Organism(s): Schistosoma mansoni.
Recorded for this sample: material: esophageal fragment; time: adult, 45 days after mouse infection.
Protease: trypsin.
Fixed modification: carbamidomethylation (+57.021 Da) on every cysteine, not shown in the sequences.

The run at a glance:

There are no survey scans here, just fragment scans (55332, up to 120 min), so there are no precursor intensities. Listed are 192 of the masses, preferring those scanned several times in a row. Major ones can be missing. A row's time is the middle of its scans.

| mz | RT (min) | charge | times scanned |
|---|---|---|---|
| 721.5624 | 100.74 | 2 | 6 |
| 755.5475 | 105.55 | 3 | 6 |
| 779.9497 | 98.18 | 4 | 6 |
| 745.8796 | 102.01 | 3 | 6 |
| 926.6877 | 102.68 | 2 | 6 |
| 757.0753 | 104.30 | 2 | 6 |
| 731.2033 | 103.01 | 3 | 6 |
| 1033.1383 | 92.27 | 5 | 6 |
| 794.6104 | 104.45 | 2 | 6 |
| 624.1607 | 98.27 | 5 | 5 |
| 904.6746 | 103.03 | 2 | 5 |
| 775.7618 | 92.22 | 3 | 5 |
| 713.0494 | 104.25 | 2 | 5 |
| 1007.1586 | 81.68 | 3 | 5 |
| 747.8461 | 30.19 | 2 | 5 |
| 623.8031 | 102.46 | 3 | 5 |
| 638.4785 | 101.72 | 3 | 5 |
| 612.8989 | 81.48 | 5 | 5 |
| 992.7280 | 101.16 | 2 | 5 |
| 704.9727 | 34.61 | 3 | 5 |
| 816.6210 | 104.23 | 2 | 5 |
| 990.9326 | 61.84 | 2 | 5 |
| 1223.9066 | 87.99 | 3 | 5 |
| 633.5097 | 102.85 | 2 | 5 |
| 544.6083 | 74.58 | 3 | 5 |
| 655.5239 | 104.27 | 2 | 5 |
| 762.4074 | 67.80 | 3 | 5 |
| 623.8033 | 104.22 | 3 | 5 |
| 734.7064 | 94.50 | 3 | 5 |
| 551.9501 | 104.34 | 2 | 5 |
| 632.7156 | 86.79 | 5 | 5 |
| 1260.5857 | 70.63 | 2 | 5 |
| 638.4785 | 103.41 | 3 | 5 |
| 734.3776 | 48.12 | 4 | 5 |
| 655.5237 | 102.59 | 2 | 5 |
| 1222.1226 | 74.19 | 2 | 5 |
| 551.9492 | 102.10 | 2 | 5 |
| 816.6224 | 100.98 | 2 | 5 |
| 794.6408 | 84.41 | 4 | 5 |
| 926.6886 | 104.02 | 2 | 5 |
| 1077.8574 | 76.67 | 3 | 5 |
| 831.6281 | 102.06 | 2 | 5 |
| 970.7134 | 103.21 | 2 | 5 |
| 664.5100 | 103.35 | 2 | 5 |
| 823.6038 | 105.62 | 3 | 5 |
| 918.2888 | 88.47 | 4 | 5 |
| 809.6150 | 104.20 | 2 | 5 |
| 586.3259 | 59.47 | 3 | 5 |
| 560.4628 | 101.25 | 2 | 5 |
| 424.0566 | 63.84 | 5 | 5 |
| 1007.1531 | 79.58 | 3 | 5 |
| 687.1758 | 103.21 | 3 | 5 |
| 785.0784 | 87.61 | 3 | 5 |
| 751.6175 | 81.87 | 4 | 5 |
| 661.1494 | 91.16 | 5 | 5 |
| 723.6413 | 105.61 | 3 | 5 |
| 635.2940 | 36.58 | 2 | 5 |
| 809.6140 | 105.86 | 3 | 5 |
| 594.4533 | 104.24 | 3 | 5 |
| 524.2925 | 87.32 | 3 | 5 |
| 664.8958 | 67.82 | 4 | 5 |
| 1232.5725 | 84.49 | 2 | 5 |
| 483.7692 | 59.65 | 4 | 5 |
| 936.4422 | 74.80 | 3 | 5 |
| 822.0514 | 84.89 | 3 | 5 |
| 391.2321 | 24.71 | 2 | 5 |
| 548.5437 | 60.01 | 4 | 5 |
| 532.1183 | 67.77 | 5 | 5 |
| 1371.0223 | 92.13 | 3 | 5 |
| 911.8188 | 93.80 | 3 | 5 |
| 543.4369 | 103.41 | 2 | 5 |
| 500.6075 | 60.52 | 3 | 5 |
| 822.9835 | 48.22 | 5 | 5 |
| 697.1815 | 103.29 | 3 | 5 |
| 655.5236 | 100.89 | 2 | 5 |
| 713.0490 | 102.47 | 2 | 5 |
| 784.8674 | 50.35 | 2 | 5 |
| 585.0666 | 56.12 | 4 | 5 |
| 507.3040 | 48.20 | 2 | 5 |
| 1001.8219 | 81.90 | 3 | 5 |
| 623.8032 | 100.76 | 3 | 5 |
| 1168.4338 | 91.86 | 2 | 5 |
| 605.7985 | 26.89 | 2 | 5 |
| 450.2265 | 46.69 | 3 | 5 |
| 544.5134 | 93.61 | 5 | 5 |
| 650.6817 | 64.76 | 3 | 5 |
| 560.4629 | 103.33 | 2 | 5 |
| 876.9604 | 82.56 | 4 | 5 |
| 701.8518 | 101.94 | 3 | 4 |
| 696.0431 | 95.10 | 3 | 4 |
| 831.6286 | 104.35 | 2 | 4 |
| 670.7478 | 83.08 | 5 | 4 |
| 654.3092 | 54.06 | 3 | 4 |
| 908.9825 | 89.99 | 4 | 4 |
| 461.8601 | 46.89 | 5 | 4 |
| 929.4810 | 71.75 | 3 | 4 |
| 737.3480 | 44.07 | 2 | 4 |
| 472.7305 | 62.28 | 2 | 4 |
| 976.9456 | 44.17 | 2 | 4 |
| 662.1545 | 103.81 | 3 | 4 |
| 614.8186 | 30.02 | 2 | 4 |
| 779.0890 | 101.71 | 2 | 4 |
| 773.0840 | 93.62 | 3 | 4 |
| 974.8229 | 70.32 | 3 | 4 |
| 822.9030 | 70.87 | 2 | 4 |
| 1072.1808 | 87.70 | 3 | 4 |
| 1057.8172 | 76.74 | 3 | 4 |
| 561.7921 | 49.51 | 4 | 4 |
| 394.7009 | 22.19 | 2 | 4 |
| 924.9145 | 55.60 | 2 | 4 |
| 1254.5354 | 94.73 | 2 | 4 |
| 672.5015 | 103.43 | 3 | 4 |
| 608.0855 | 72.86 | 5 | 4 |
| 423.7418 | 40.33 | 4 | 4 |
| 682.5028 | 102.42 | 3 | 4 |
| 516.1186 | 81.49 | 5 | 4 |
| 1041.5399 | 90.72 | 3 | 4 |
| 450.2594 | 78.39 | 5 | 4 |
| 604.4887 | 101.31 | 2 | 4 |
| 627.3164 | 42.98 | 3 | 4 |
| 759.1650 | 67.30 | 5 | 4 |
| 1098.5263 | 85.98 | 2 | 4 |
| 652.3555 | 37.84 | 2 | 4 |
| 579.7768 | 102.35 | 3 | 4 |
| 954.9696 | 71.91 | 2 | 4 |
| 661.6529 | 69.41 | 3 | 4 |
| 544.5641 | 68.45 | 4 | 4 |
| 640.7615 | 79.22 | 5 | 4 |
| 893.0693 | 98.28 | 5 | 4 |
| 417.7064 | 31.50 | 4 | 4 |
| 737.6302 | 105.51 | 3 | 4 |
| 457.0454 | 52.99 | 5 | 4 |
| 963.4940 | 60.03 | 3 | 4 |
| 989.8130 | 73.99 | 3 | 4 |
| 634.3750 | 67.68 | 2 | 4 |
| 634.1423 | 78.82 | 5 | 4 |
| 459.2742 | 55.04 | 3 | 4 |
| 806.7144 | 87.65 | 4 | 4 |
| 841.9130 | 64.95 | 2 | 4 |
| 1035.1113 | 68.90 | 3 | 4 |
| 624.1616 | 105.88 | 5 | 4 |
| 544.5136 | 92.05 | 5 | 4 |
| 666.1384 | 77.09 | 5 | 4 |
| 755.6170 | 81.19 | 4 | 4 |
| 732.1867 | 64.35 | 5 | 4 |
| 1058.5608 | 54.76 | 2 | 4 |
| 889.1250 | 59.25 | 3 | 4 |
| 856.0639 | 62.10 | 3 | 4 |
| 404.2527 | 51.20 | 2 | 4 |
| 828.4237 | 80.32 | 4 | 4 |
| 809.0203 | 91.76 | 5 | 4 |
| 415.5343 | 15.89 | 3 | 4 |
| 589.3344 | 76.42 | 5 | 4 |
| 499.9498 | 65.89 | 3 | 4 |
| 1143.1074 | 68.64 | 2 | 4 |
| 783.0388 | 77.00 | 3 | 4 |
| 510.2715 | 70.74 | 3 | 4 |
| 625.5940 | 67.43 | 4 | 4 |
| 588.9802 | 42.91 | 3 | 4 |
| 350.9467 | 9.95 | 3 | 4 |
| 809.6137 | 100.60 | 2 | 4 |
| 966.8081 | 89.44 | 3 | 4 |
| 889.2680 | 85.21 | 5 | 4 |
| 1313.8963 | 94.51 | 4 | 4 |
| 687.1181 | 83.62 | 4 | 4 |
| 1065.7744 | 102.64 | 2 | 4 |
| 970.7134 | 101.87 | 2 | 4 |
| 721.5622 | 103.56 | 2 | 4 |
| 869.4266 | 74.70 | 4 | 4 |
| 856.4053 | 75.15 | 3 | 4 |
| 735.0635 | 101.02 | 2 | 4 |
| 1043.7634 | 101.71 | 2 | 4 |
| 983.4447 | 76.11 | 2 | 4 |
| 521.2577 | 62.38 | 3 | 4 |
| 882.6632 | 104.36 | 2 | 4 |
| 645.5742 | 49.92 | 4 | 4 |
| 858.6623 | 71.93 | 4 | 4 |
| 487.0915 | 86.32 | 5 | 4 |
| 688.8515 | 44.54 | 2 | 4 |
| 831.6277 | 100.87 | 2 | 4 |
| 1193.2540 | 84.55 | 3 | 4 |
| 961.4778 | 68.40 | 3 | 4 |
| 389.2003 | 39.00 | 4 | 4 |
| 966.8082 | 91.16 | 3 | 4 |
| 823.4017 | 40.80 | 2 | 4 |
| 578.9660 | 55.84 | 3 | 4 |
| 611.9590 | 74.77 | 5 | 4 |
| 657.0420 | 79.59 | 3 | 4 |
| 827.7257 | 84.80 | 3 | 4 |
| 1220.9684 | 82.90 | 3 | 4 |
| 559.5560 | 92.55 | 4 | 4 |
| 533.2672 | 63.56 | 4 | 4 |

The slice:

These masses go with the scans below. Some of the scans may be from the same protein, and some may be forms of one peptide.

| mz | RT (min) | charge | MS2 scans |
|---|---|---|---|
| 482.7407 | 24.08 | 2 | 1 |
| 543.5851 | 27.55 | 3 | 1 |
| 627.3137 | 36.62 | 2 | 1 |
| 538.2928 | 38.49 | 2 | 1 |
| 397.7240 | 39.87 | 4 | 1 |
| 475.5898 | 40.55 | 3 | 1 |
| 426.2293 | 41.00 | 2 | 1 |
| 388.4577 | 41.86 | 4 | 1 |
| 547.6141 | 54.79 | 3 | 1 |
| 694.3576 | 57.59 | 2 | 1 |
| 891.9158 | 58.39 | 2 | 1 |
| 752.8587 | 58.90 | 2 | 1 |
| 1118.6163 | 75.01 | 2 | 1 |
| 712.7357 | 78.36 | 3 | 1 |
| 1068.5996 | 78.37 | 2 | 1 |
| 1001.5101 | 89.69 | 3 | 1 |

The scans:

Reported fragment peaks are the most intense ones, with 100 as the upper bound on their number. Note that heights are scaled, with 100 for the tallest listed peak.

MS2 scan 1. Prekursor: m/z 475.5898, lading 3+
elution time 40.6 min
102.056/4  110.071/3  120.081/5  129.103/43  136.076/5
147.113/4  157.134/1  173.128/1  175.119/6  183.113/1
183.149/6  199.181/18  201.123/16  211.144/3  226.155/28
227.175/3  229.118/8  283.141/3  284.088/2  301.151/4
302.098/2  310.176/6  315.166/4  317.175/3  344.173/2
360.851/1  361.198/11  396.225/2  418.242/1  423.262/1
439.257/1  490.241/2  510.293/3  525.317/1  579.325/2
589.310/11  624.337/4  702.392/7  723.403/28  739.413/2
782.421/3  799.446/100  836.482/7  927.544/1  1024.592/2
First choice: VEGDPKPIVEWR [high]
Peaks accounted for:
m/z 799.446: y6
m/z 226.155: PK internal
m/z 201.123: a2
m/z 589.310: y4
m/z 361.198: y2
m/z 229.118: b2
m/z 702.392: y5
m/z 183.149: PI-CO internal
m/z 175.119: y1
m/z 102.056: Imm-E
m/z 782.421: y6-NH3
m/z 211.144: PI internal
m/z 344.173: y2-NH3
m/z 284.088: EGD-H2O internal
m/z 1024.592: y8
m/z 490.241: y3
m/z 302.098: EGD internal
m/z 927.544: y7
m/z 439.257: PIVE internal
Probably mixed in: IIVNSLYK (2+, m/z 475.29): y1 147.113, b2 227.175, y2 310.176, y3 423.262, y4 510.293, y5 624.337, y6 723.403

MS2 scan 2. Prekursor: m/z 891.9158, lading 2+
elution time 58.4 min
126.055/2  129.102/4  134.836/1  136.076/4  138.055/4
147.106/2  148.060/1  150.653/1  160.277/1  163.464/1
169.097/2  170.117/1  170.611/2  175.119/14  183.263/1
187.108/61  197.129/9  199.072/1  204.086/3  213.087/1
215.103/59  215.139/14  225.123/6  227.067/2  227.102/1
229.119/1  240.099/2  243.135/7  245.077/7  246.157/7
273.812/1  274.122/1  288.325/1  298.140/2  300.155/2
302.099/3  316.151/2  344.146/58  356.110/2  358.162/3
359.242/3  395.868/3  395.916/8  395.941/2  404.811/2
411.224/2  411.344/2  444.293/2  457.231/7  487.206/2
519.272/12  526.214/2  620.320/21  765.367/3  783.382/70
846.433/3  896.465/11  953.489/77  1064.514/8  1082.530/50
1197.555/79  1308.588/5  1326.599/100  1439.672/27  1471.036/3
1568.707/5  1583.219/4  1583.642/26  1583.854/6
First choice: DVEIEDEGIYTCIAR [high]
Peaks accounted for:
m/z 1326.599: y11
m/z 1197.555: y10
m/z 953.489: y8
m/z 783.382: y6
m/z 187.108: a2
m/z 215.103: b2
m/z 344.146: b3
m/z 1082.530: y9
m/z 1439.672: y12
m/z 620.320: y5
m/z 215.139: EI-CO internal
m/z 175.119: y1
m/z 519.272: y4
m/z 896.465: y7
m/z 1064.514: y9-H2O
m/z 243.135: EI internal
m/z 246.157: y2
m/z 245.077: ED internal
m/z 457.231: b4
m/z 225.123: EI-H2O internal
m/z 1308.588: y11-H2O
m/z 136.076: Imm-Y
m/z 358.162: IED internal
m/z 302.099: DEG internal
m/z 359.242: y3
m/z 765.367: y6-H2O
m/z 227.067: ED-H2O internal
m/z 487.206: EIED internal
m/z 316.151: a3
m/z 300.155: EGI internal
m/z 229.119: VE internal
m/z 274.122: CI internal

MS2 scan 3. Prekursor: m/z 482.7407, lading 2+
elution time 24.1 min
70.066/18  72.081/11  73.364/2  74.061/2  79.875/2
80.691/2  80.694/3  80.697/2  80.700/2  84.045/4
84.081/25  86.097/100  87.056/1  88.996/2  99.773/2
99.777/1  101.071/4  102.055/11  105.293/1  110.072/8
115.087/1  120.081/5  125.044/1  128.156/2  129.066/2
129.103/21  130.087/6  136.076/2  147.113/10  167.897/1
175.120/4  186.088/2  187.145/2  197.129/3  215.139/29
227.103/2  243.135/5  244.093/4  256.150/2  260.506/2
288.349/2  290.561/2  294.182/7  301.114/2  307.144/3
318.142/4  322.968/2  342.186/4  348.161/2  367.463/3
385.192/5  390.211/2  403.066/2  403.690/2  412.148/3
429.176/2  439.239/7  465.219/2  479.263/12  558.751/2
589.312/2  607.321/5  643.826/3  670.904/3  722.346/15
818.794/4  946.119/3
First choice: LEDQGQFK [high]
Peaks accounted for:
m/z 86.097: Imm-L/I
m/z 215.139: a2
m/z 84.081: Imm-K-NH3
m/z 129.103: y1-H2O
m/z 722.346: y6
m/z 479.263: y4
m/z 102.055: Imm-E
m/z 147.113: y1
m/z 294.182: y2
m/z 130.087: y1-NH3
m/z 120.081: Imm-F
m/z 243.135: b2
m/z 607.321: y5
m/z 244.093: DQ internal
m/z 101.071: Imm-Q
m/z 84.045: Imm-E-H2O
m/z 429.176: DQGQ internal
m/z 301.114: DQG internal
m/z 186.088: QG internal

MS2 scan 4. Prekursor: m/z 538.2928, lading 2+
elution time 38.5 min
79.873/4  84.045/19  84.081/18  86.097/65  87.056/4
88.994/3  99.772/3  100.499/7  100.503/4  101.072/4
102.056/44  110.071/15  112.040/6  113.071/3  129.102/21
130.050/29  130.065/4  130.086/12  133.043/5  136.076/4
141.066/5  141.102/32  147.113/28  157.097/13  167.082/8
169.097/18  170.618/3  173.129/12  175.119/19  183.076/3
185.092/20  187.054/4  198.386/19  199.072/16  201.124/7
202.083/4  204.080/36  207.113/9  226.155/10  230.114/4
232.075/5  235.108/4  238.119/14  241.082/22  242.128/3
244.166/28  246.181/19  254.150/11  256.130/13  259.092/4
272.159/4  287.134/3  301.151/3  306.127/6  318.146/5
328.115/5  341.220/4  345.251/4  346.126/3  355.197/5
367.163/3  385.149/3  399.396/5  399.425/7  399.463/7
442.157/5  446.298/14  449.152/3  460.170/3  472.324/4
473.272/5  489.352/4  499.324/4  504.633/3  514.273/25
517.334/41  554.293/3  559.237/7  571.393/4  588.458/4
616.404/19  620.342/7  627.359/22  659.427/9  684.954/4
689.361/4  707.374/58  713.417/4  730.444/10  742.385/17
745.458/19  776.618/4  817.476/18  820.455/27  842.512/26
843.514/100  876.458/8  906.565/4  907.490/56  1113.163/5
First choice: APSISFTQPK [high]
Peaks accounted for:
m/z 86.097: Imm-L/I
m/z 707.374: y6
m/z 907.490: y8
m/z 141.102: a2
m/z 147.113: y1
m/z 244.166: y2
m/z 820.455: y7
m/z 129.102: y1-H2O
m/z 84.045: Imm-Q-NH3
m/z 169.097: b2
m/z 84.081: Imm-K-NH3
m/z 238.119: b3-H2O
m/z 256.130: b3
m/z 130.086: y1-NH3
m/z 226.155: y2-H2O
m/z 620.342: y5
m/z 355.197: y3-NH3
m/z 473.272: y4
m/z 101.072: Imm-Q
m/z 689.361: y6-H2O

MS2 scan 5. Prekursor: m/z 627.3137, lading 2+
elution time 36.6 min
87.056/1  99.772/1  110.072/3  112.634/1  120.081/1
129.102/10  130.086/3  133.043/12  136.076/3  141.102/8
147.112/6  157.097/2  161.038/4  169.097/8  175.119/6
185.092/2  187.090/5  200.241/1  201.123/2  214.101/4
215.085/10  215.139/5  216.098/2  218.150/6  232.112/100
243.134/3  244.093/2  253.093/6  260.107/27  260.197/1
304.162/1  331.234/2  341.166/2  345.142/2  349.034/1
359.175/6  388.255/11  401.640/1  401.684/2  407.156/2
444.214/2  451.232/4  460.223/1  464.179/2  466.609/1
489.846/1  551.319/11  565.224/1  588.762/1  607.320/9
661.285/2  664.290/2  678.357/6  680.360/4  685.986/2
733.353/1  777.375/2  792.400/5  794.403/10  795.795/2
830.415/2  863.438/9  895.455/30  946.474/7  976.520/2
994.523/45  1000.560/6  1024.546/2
First choice: CVVTNEYGLAK [high]
Peaks accounted for:
m/z 232.112: a2
m/z 994.523: y9
m/z 895.455: y8
m/z 260.107: b2
m/z 133.043: a1
m/z 551.319: y5
m/z 388.255: y4
m/z 794.403: y7
m/z 129.102: y1-H2O
m/z 218.150: y2
m/z 147.112: y1
m/z 359.175: b3
m/z 680.360: y6
m/z 136.076: Imm-Y
m/z 130.086: y1-NH3
m/z 331.234: y3
m/z 216.098: TN internal
m/z 244.093: NE internal
m/z 345.142: TNE internal
m/z 976.520: y9-H2O
m/z 464.179: NEYG internal
m/z 341.166: b3-H2O
m/z 201.123: y2-NH3
m/z 777.375: y7-NH3
m/z 407.156: NEY internal
m/z 87.056: Imm-N
m/z 460.223: b4

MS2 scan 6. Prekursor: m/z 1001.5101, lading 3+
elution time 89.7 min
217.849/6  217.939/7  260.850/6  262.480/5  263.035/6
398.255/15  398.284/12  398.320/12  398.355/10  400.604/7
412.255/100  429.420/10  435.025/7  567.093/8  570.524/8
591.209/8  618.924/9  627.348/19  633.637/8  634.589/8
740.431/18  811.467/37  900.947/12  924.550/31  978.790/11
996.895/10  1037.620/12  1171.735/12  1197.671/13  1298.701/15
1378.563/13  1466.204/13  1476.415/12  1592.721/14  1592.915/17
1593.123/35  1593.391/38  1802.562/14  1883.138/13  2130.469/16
First choice: EGSSEFELGNQEIGLLTCIIAISQPPAK isolated at M+1 [low]; else EGSSEFELGN(deam)QEIGLLTCIIAISQPPAK [very low]; else EGSSEFELGNQ(deam)EIGLLTCIIAISQPPAK [very low]
Deamidation and a 13C precursor both add about 1 Da.
Fragments explained for the first candidate:
m/z 412.255: y4
m/z 811.467: y8
m/z 924.550: y9
m/z 627.348: y6
m/z 740.431: y7
m/z 1298.701: y12
m/z 1197.671: y11

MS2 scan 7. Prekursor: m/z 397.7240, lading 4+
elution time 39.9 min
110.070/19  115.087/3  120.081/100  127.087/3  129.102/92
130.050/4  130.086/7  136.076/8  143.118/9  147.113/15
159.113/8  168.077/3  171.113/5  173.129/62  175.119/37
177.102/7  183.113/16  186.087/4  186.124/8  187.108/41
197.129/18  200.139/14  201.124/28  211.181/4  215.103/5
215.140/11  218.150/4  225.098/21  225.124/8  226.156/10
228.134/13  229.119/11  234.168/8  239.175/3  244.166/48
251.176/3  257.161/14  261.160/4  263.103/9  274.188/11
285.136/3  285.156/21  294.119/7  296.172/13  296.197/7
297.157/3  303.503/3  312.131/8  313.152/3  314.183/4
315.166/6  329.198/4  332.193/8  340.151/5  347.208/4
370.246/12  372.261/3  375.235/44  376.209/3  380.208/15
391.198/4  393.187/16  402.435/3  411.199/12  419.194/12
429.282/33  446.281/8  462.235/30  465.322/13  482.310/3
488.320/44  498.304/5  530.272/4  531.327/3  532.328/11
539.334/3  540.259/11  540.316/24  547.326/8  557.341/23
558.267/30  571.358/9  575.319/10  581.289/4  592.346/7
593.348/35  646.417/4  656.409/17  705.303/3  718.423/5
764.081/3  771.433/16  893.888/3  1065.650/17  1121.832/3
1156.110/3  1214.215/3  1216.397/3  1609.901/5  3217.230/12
First choice: AKFDIELDVQGKPK [high]
Peaks accounted for:
m/z 120.081: Imm-F
m/z 129.102: y1-H2O
m/z 244.166: y2
m/z 429.282: y4
m/z 462.235: b4
m/z 540.316: y5-NH3
m/z 557.341: y5
m/z 285.156: VQG internal
m/z 656.409: y6
m/z 183.113: b2-NH3
m/z 771.433: y7
m/z 147.113: y1
m/z 200.139: b2
m/z 575.319: b5
m/z 226.156: y2-H2O
m/z 547.326: a5
m/z 130.086: y1-NH3
m/z 391.198: KFD internal
m/z 329.198: b3-H2O
m/z 347.208: b3
m/z 314.183: QGK internal
m/z 372.261: y3

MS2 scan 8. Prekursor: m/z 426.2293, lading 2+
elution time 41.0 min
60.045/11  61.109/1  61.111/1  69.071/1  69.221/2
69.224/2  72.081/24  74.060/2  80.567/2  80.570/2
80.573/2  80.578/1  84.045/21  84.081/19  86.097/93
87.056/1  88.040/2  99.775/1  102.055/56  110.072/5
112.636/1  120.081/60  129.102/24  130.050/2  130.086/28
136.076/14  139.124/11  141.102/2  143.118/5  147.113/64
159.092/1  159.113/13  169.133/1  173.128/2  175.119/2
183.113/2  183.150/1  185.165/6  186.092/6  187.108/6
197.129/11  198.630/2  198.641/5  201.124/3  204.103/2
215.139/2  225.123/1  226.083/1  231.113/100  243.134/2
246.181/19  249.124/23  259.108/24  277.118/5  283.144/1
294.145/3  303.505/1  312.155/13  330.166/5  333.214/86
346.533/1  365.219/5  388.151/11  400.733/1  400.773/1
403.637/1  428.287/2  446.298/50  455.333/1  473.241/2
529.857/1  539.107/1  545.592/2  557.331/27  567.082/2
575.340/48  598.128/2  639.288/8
First choice: EFEISVK [high]
Peaks accounted for:
m/z 86.097: Imm-L/I
m/z 333.214: y3
m/z 147.113: y1
m/z 120.081: Imm-F
m/z 102.055: a1
m/z 446.298: y4
m/z 575.340: y5
m/z 130.086: y1-NH3
m/z 557.331: y5-H2O
m/z 129.102: y1-H2O
m/z 259.108: b2-H2O
m/z 72.081: Imm-V
m/z 249.124: a2
m/z 84.045: Imm-E-H2O
m/z 246.181: y2
m/z 84.081: Imm-K-NH3
m/z 159.113: SV-CO internal
m/z 312.155: EIS-H2O internal
m/z 60.045: Imm-S
m/z 388.151: b3-H2O
m/z 187.108: SV internal
m/z 277.118: b2
m/z 330.166: EIS internal
m/z 201.124: IS internal
m/z 243.134: EI internal
m/z 215.139: y4-NH3++
m/z 183.113: IS-H2O internal
m/z 173.128: IS-CO internal
m/z 428.287: y4-H2O
m/z 225.123: EI-H2O internal

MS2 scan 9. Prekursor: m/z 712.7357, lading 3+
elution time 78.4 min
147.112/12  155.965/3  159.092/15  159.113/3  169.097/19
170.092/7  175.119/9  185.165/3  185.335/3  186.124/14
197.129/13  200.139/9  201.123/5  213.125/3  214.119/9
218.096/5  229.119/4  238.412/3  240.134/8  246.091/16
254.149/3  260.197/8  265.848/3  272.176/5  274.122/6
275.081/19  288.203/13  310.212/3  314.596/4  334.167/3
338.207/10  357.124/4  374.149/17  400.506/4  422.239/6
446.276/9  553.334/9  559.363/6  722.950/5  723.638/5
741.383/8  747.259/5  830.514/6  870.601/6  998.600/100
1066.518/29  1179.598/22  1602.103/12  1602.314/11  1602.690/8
First choice: (pyro)-QIICNVLDAKPAATVIWLK [fairly high]
Peaks accounted for:
m/z 998.600: y9
m/z 374.149: CNV internal
m/z 159.092: Imm-W
m/z 197.129: a2
m/z 147.112: y1
m/z 338.207: b3
m/z 553.334: PAATVI internal
m/z 446.276: y3
m/z 240.134: PAA internal
m/z 260.197: y2
m/z 559.363: y4
m/z 830.514: y7
m/z 310.212: a3

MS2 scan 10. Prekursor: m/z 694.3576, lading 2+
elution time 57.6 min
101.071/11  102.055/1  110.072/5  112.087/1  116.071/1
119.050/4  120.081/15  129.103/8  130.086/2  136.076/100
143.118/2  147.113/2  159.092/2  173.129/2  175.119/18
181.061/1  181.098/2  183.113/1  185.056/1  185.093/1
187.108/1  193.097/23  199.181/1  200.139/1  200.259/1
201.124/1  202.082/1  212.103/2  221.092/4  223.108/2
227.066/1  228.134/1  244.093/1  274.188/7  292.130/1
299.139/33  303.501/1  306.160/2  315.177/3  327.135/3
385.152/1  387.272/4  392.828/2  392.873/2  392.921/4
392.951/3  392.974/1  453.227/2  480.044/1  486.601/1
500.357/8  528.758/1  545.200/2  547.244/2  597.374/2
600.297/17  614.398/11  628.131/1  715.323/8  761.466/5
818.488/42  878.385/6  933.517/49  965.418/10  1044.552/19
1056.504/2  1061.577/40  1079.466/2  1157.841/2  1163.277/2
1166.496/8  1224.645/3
First choice: YYQDGFNLIVR [high]
Peaks accounted for:
m/z 136.076: Imm-Y
m/z 933.517: y8
m/z 818.488: y7
m/z 1061.577: y9
m/z 299.139: a2
m/z 1044.552: y9-NH3
m/z 175.119: y1
m/z 120.081: Imm-F
m/z 101.071: Imm-Q
m/z 614.398: y5
m/z 500.357: y4
m/z 274.188: y2
m/z 761.466: y6
m/z 387.272: y3
m/z 1224.645: y10
m/z 327.135: b2
m/z 597.374: y5-NH3
m/z 112.087: Imm-R-NH3
m/z 228.134: NL internal
m/z 244.093: QD internal
m/z 200.139: NL-CO internal
m/z 292.130: YQ internal
Probably mixed in: GYSNSYDFFMR (2+, m/z 693.79): b2 221.092, y2 306.160, y3 453.227, y4 600.297, y5 715.323, y6 878.385, y7 965.418, y8 1079.466, y9 1166.496

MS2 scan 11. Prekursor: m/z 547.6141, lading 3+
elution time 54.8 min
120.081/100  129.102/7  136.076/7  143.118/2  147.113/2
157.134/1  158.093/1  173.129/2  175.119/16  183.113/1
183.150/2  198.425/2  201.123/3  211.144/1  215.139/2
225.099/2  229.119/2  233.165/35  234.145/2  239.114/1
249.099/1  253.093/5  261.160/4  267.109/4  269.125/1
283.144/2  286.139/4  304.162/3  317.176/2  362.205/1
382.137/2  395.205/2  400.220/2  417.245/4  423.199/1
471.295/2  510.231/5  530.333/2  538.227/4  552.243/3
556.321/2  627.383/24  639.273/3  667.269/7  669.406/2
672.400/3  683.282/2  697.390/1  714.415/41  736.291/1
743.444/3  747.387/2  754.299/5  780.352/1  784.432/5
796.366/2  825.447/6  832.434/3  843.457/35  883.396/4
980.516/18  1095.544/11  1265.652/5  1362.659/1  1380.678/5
First choice: FLDGLDHESPILER [high]
Peaks accounted for:
m/z 120.081: Imm-F
m/z 714.415: y6
m/z 843.457: y7
m/z 233.165: a2
m/z 627.383: y5
m/z 980.516: y8
m/z 175.119: y1
m/z 1095.544: y9
m/z 825.447: y7-H2O
m/z 253.093: DH internal
m/z 1380.678: y12
m/z 1265.652: y11
m/z 286.139: LDG internal
m/z 417.245: y3
m/z 267.109: HE internal
m/z 261.160: b2
m/z 201.123: LD-CO internal
m/z 304.162: y2
m/z 747.387: y13++
m/z 225.099: DH-CO internal
m/z 382.137: DHE internal
m/z 183.150: PI-CO internal
m/z 229.119: LD internal
m/z 400.220: y3-NH3
m/z 530.333: y4
m/z 211.144: PI internal
m/z 1362.659: y12-H2O
m/z 239.114: HE-CO internal
m/z 697.390: y6-NH3
m/z 249.099: HE-H2O internal
m/z 423.199: GLDH internal
m/z 158.093: y1-NH3

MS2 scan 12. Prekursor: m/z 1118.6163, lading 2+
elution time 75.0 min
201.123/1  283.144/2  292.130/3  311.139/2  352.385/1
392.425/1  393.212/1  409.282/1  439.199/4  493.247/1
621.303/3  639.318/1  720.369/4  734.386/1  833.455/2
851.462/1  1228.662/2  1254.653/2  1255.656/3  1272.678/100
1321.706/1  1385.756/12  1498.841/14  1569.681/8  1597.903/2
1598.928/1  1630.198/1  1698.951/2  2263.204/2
First choice: FYQVTVLIPPEITTIGTSTR [fairly high]
Peaks accounted for:
m/z 1272.678: y12
m/z 1498.841: y14
m/z 1385.756: y13
m/z 439.199: b3
m/z 720.369: b6-H2O
m/z 292.130: YQ internal
m/z 621.303: b5-H2O
m/z 1255.656: y12-NH3
m/z 311.139: b2
m/z 1254.653: y12-H2O
m/z 1698.951: y16
m/z 1597.903: y15
m/z 833.455: b7-H2O
m/z 283.144: a2
m/z 851.462: b7
m/z 201.123: VT internal
m/z 639.318: b5

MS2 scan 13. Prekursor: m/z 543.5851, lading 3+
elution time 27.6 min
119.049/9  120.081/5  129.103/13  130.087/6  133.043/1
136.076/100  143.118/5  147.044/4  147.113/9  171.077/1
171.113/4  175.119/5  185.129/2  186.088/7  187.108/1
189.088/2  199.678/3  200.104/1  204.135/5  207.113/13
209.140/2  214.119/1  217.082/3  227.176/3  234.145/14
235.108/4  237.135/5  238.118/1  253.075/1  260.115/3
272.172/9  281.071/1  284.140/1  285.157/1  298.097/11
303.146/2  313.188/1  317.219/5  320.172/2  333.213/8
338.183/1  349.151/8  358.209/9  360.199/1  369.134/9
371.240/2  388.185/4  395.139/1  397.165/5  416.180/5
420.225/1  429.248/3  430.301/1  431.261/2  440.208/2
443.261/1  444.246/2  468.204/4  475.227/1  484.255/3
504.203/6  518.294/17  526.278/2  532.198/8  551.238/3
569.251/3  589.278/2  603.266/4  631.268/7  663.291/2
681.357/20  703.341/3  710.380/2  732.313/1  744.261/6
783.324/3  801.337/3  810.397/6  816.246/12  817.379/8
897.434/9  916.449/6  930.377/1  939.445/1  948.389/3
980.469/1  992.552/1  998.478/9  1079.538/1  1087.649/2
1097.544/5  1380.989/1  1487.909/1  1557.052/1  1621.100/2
First choice: YACHVTSEYGQVSK [high]
Peaks accounted for:
m/z 136.076: Imm-Y
m/z 681.357: y6
m/z 518.294: y5
m/z 234.145: y2
m/z 129.103: y1-H2O
m/z 207.113: a2
m/z 298.097: CH internal
m/z 369.134: ACH internal
m/z 147.113: y1
m/z 998.478: y9
m/z 897.434: y8
m/z 333.213: y3
m/z 349.151: YGQ internal
m/z 532.198: b4
m/z 186.088: GQ internal
m/z 631.268: b5
m/z 810.397: y7
m/z 504.203: a4
m/z 130.087: y1-NH3
m/z 1097.544: y10
m/z 237.135: HV internal
m/z 397.165: CHV internal
m/z 235.108: b2
m/z 468.204: ACHV internal
m/z 948.389: b8
m/z 801.337: b7-H2O
m/z 217.082: SE internal
m/z 209.140: HV-CO internal
m/z 444.246: y4-NH3
m/z 189.088: TS internal
m/z 320.172: HVT-H2O internal
m/z 395.139: b3
m/z 187.108: VS internal
m/z 133.043: Imm-C(cam)
m/z 285.157: GQV internal
m/z 732.313: b6
m/z 980.469: y9-H2O
m/z 1079.538: y10-H2O
m/z 443.261: y4-H2O
m/z 930.377: b8-H2O
m/z 338.183: HVT internal
m/z 171.077: TS-H2O internal

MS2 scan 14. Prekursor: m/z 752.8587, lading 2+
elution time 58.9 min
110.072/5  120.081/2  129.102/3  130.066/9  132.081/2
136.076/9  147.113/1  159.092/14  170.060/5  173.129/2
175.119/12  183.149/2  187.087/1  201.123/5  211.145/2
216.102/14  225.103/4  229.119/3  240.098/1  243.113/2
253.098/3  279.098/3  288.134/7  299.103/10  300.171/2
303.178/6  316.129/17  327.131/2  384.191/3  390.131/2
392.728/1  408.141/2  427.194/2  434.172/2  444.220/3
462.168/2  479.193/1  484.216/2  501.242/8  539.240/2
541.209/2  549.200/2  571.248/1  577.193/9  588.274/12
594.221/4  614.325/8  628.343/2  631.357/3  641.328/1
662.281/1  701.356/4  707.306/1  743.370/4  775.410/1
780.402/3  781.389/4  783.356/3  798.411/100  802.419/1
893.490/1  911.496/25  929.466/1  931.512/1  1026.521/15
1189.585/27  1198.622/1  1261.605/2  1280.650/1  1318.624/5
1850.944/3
First choice: WEYDLPISGPGDR [high]
Peaks accounted for:
m/z 798.411: y8
m/z 1189.585: y11
m/z 911.496: y9
m/z 316.129: b2
m/z 1026.521: y10
m/z 159.092: Imm-W
m/z 175.119: y1
m/z 588.274: y6
m/z 136.076: Imm-Y
m/z 501.242: y5
m/z 288.134: a2
m/z 201.123: IS internal
m/z 1318.624: y12
m/z 701.356: y7
m/z 594.221: b4
m/z 781.389: y8-NH3
m/z 444.220: y4
m/z 279.098: YD internal
m/z 780.402: y8-H2O
m/z 229.119: DL internal
m/z 183.149: LP-CO internal
m/z 390.131: EYD-H2O internal
m/z 173.129: IS-CO internal
m/z 484.216: y5-NH3
m/z 408.141: EYD internal
m/z 327.131: GPGD internal
m/z 427.194: y4-NH3
m/z 211.145: LP internal
m/z 571.248: y6-NH3
m/z 707.306: b5
m/z 479.193: b3
m/z 893.490: y9-H2O

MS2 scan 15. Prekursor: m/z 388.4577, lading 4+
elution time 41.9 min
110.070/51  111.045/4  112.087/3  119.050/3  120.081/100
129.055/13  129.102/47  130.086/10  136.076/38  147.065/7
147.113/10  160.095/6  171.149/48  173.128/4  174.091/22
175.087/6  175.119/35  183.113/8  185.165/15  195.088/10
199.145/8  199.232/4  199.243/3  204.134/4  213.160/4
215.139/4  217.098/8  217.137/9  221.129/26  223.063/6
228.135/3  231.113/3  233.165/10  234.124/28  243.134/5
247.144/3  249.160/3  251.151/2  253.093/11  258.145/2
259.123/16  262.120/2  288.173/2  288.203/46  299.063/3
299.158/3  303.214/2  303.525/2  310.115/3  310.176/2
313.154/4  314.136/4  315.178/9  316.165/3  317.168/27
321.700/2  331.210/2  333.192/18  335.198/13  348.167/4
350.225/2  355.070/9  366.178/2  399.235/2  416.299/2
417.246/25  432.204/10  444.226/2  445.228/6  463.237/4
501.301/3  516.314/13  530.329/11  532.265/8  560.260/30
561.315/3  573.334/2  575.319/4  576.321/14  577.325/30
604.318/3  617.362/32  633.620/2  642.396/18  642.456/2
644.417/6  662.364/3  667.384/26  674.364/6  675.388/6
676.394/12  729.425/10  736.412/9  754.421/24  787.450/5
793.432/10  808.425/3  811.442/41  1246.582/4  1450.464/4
First choice: INFLDHGHTVEIR [high]
Peaks accounted for:
m/z 120.081: Imm-F
m/z 110.070: Imm-H
m/z 288.203: y2
m/z 811.442: y7
m/z 175.119: y1
m/z 617.362: y5
m/z 417.246: y3
m/z 754.421: y6
m/z 516.314: y4
m/z 793.432: y7-H2O
m/z 736.412: y6-H2O
m/z 532.265: y9++
m/z 1246.582: b11-NH3
m/z 228.135: b2
m/z 112.087: Imm-R-NH3
m/z 310.115: DHG internal
m/z 366.178: LDH internal
m/z 399.235: y3-H2O

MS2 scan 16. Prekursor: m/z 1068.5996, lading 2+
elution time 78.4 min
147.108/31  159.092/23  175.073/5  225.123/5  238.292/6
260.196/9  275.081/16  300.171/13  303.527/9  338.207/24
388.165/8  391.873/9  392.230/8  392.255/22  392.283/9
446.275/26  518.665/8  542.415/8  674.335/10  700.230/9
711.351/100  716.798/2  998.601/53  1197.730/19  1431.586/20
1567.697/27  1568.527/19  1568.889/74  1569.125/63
Same neutral mass as scan 9, at another charge and at about the same time. Recurring here: scan 9's b3, y2, y3 and y9.
First choice: (pyro)-QIICNVLDAKPAATVIWLK [fairly high]
Peaks accounted for:
m/z 711.351: b6
m/z 998.601: y9
m/z 446.275: y3
m/z 338.207: b3
m/z 159.092: Imm-W
m/z 1197.730: y11
m/z 275.081: CN internal
m/z 300.171: IW internal
m/z 260.196: y2
m/z 388.165: ICN internal
m/z 225.123: b2

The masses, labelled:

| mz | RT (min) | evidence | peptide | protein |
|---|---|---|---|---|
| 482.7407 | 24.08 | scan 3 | LEDQGQFK | Hemicentin-1 (A0A5K4FDL1) |
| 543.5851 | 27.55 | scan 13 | YACHVTSEYGQVSK | Hemicentin-1 (A0A5K4FDL1) |
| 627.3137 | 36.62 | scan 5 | CVVTNEYGLAK | Hemicentin-1 (A0A5K4FDL1) |
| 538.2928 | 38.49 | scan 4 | APSISFTQPK | Hemicentin-1 (A0A5K4FDL1) |
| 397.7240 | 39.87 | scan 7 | AKFDIELDVQGKPK | Hemicentin-1 (A0A5K4FDL1) |
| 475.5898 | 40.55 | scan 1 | VEGDPKPIVEWR | Hemicentin-1 (A0A5K4FDL1) |
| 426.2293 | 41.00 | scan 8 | EFEISVK | Hemicentin-1 (A0A5K4FDL1) |
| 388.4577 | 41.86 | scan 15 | INFLDHGHTVEIR | Hemicentin-1 (A0A5K4FDL1) |
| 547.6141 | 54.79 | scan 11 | FLDGLDHESPILER | Hemicentin-1 (A0A5K4FDL1) |
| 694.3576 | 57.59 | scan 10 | YYQDGFNLIVR | Hemicentin-1 (A0A5K4FDL1) |
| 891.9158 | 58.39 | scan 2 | DVEIEDEGIYTCIAR | Hemicentin-1 (A0A5K4FDL1) |
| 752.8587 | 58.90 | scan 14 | WEYDLPISGPGDR | Hemicentin-1 (A0A5K4FDL1) |
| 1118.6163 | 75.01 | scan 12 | FYQVTVLIPPEITTIGTSTR | Hemicentin-1 (A0A5K4FDL1) |
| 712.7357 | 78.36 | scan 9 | (pyro)-QIICNVLDAKPAATVIWLK | Hemicentin-1 (A0A5K4FDL1) |
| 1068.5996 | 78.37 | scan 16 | (pyro)-QIICNVLDAKPAATVIWLK | Hemicentin-1 (A0A5K4FDL1) |
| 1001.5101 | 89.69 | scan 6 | EGSSEFELGNQEIGLLTCIIAISQPPAK isolated at M+1 (uncertain) | Hemicentin-1 (A0A5K4FDL1) |

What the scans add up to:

- Scans 1, 2, 3, 4, 5, 6, 7, 8, 9, 10, 11, 12, 13, 14, 15 and 16: 15 peptides of Hemicentin-1 (A0A5K4FDL1). These scans cover residues 939-948, 959-977, 990-1015, 1021-1034, 1058-1069, 1135-1141, 1149-1176, 1193-1205, 1229-1248, 1504-1511, 1652-1665, 1685-1697, 1818-1828 and 1908-1921 of its 4331 residues.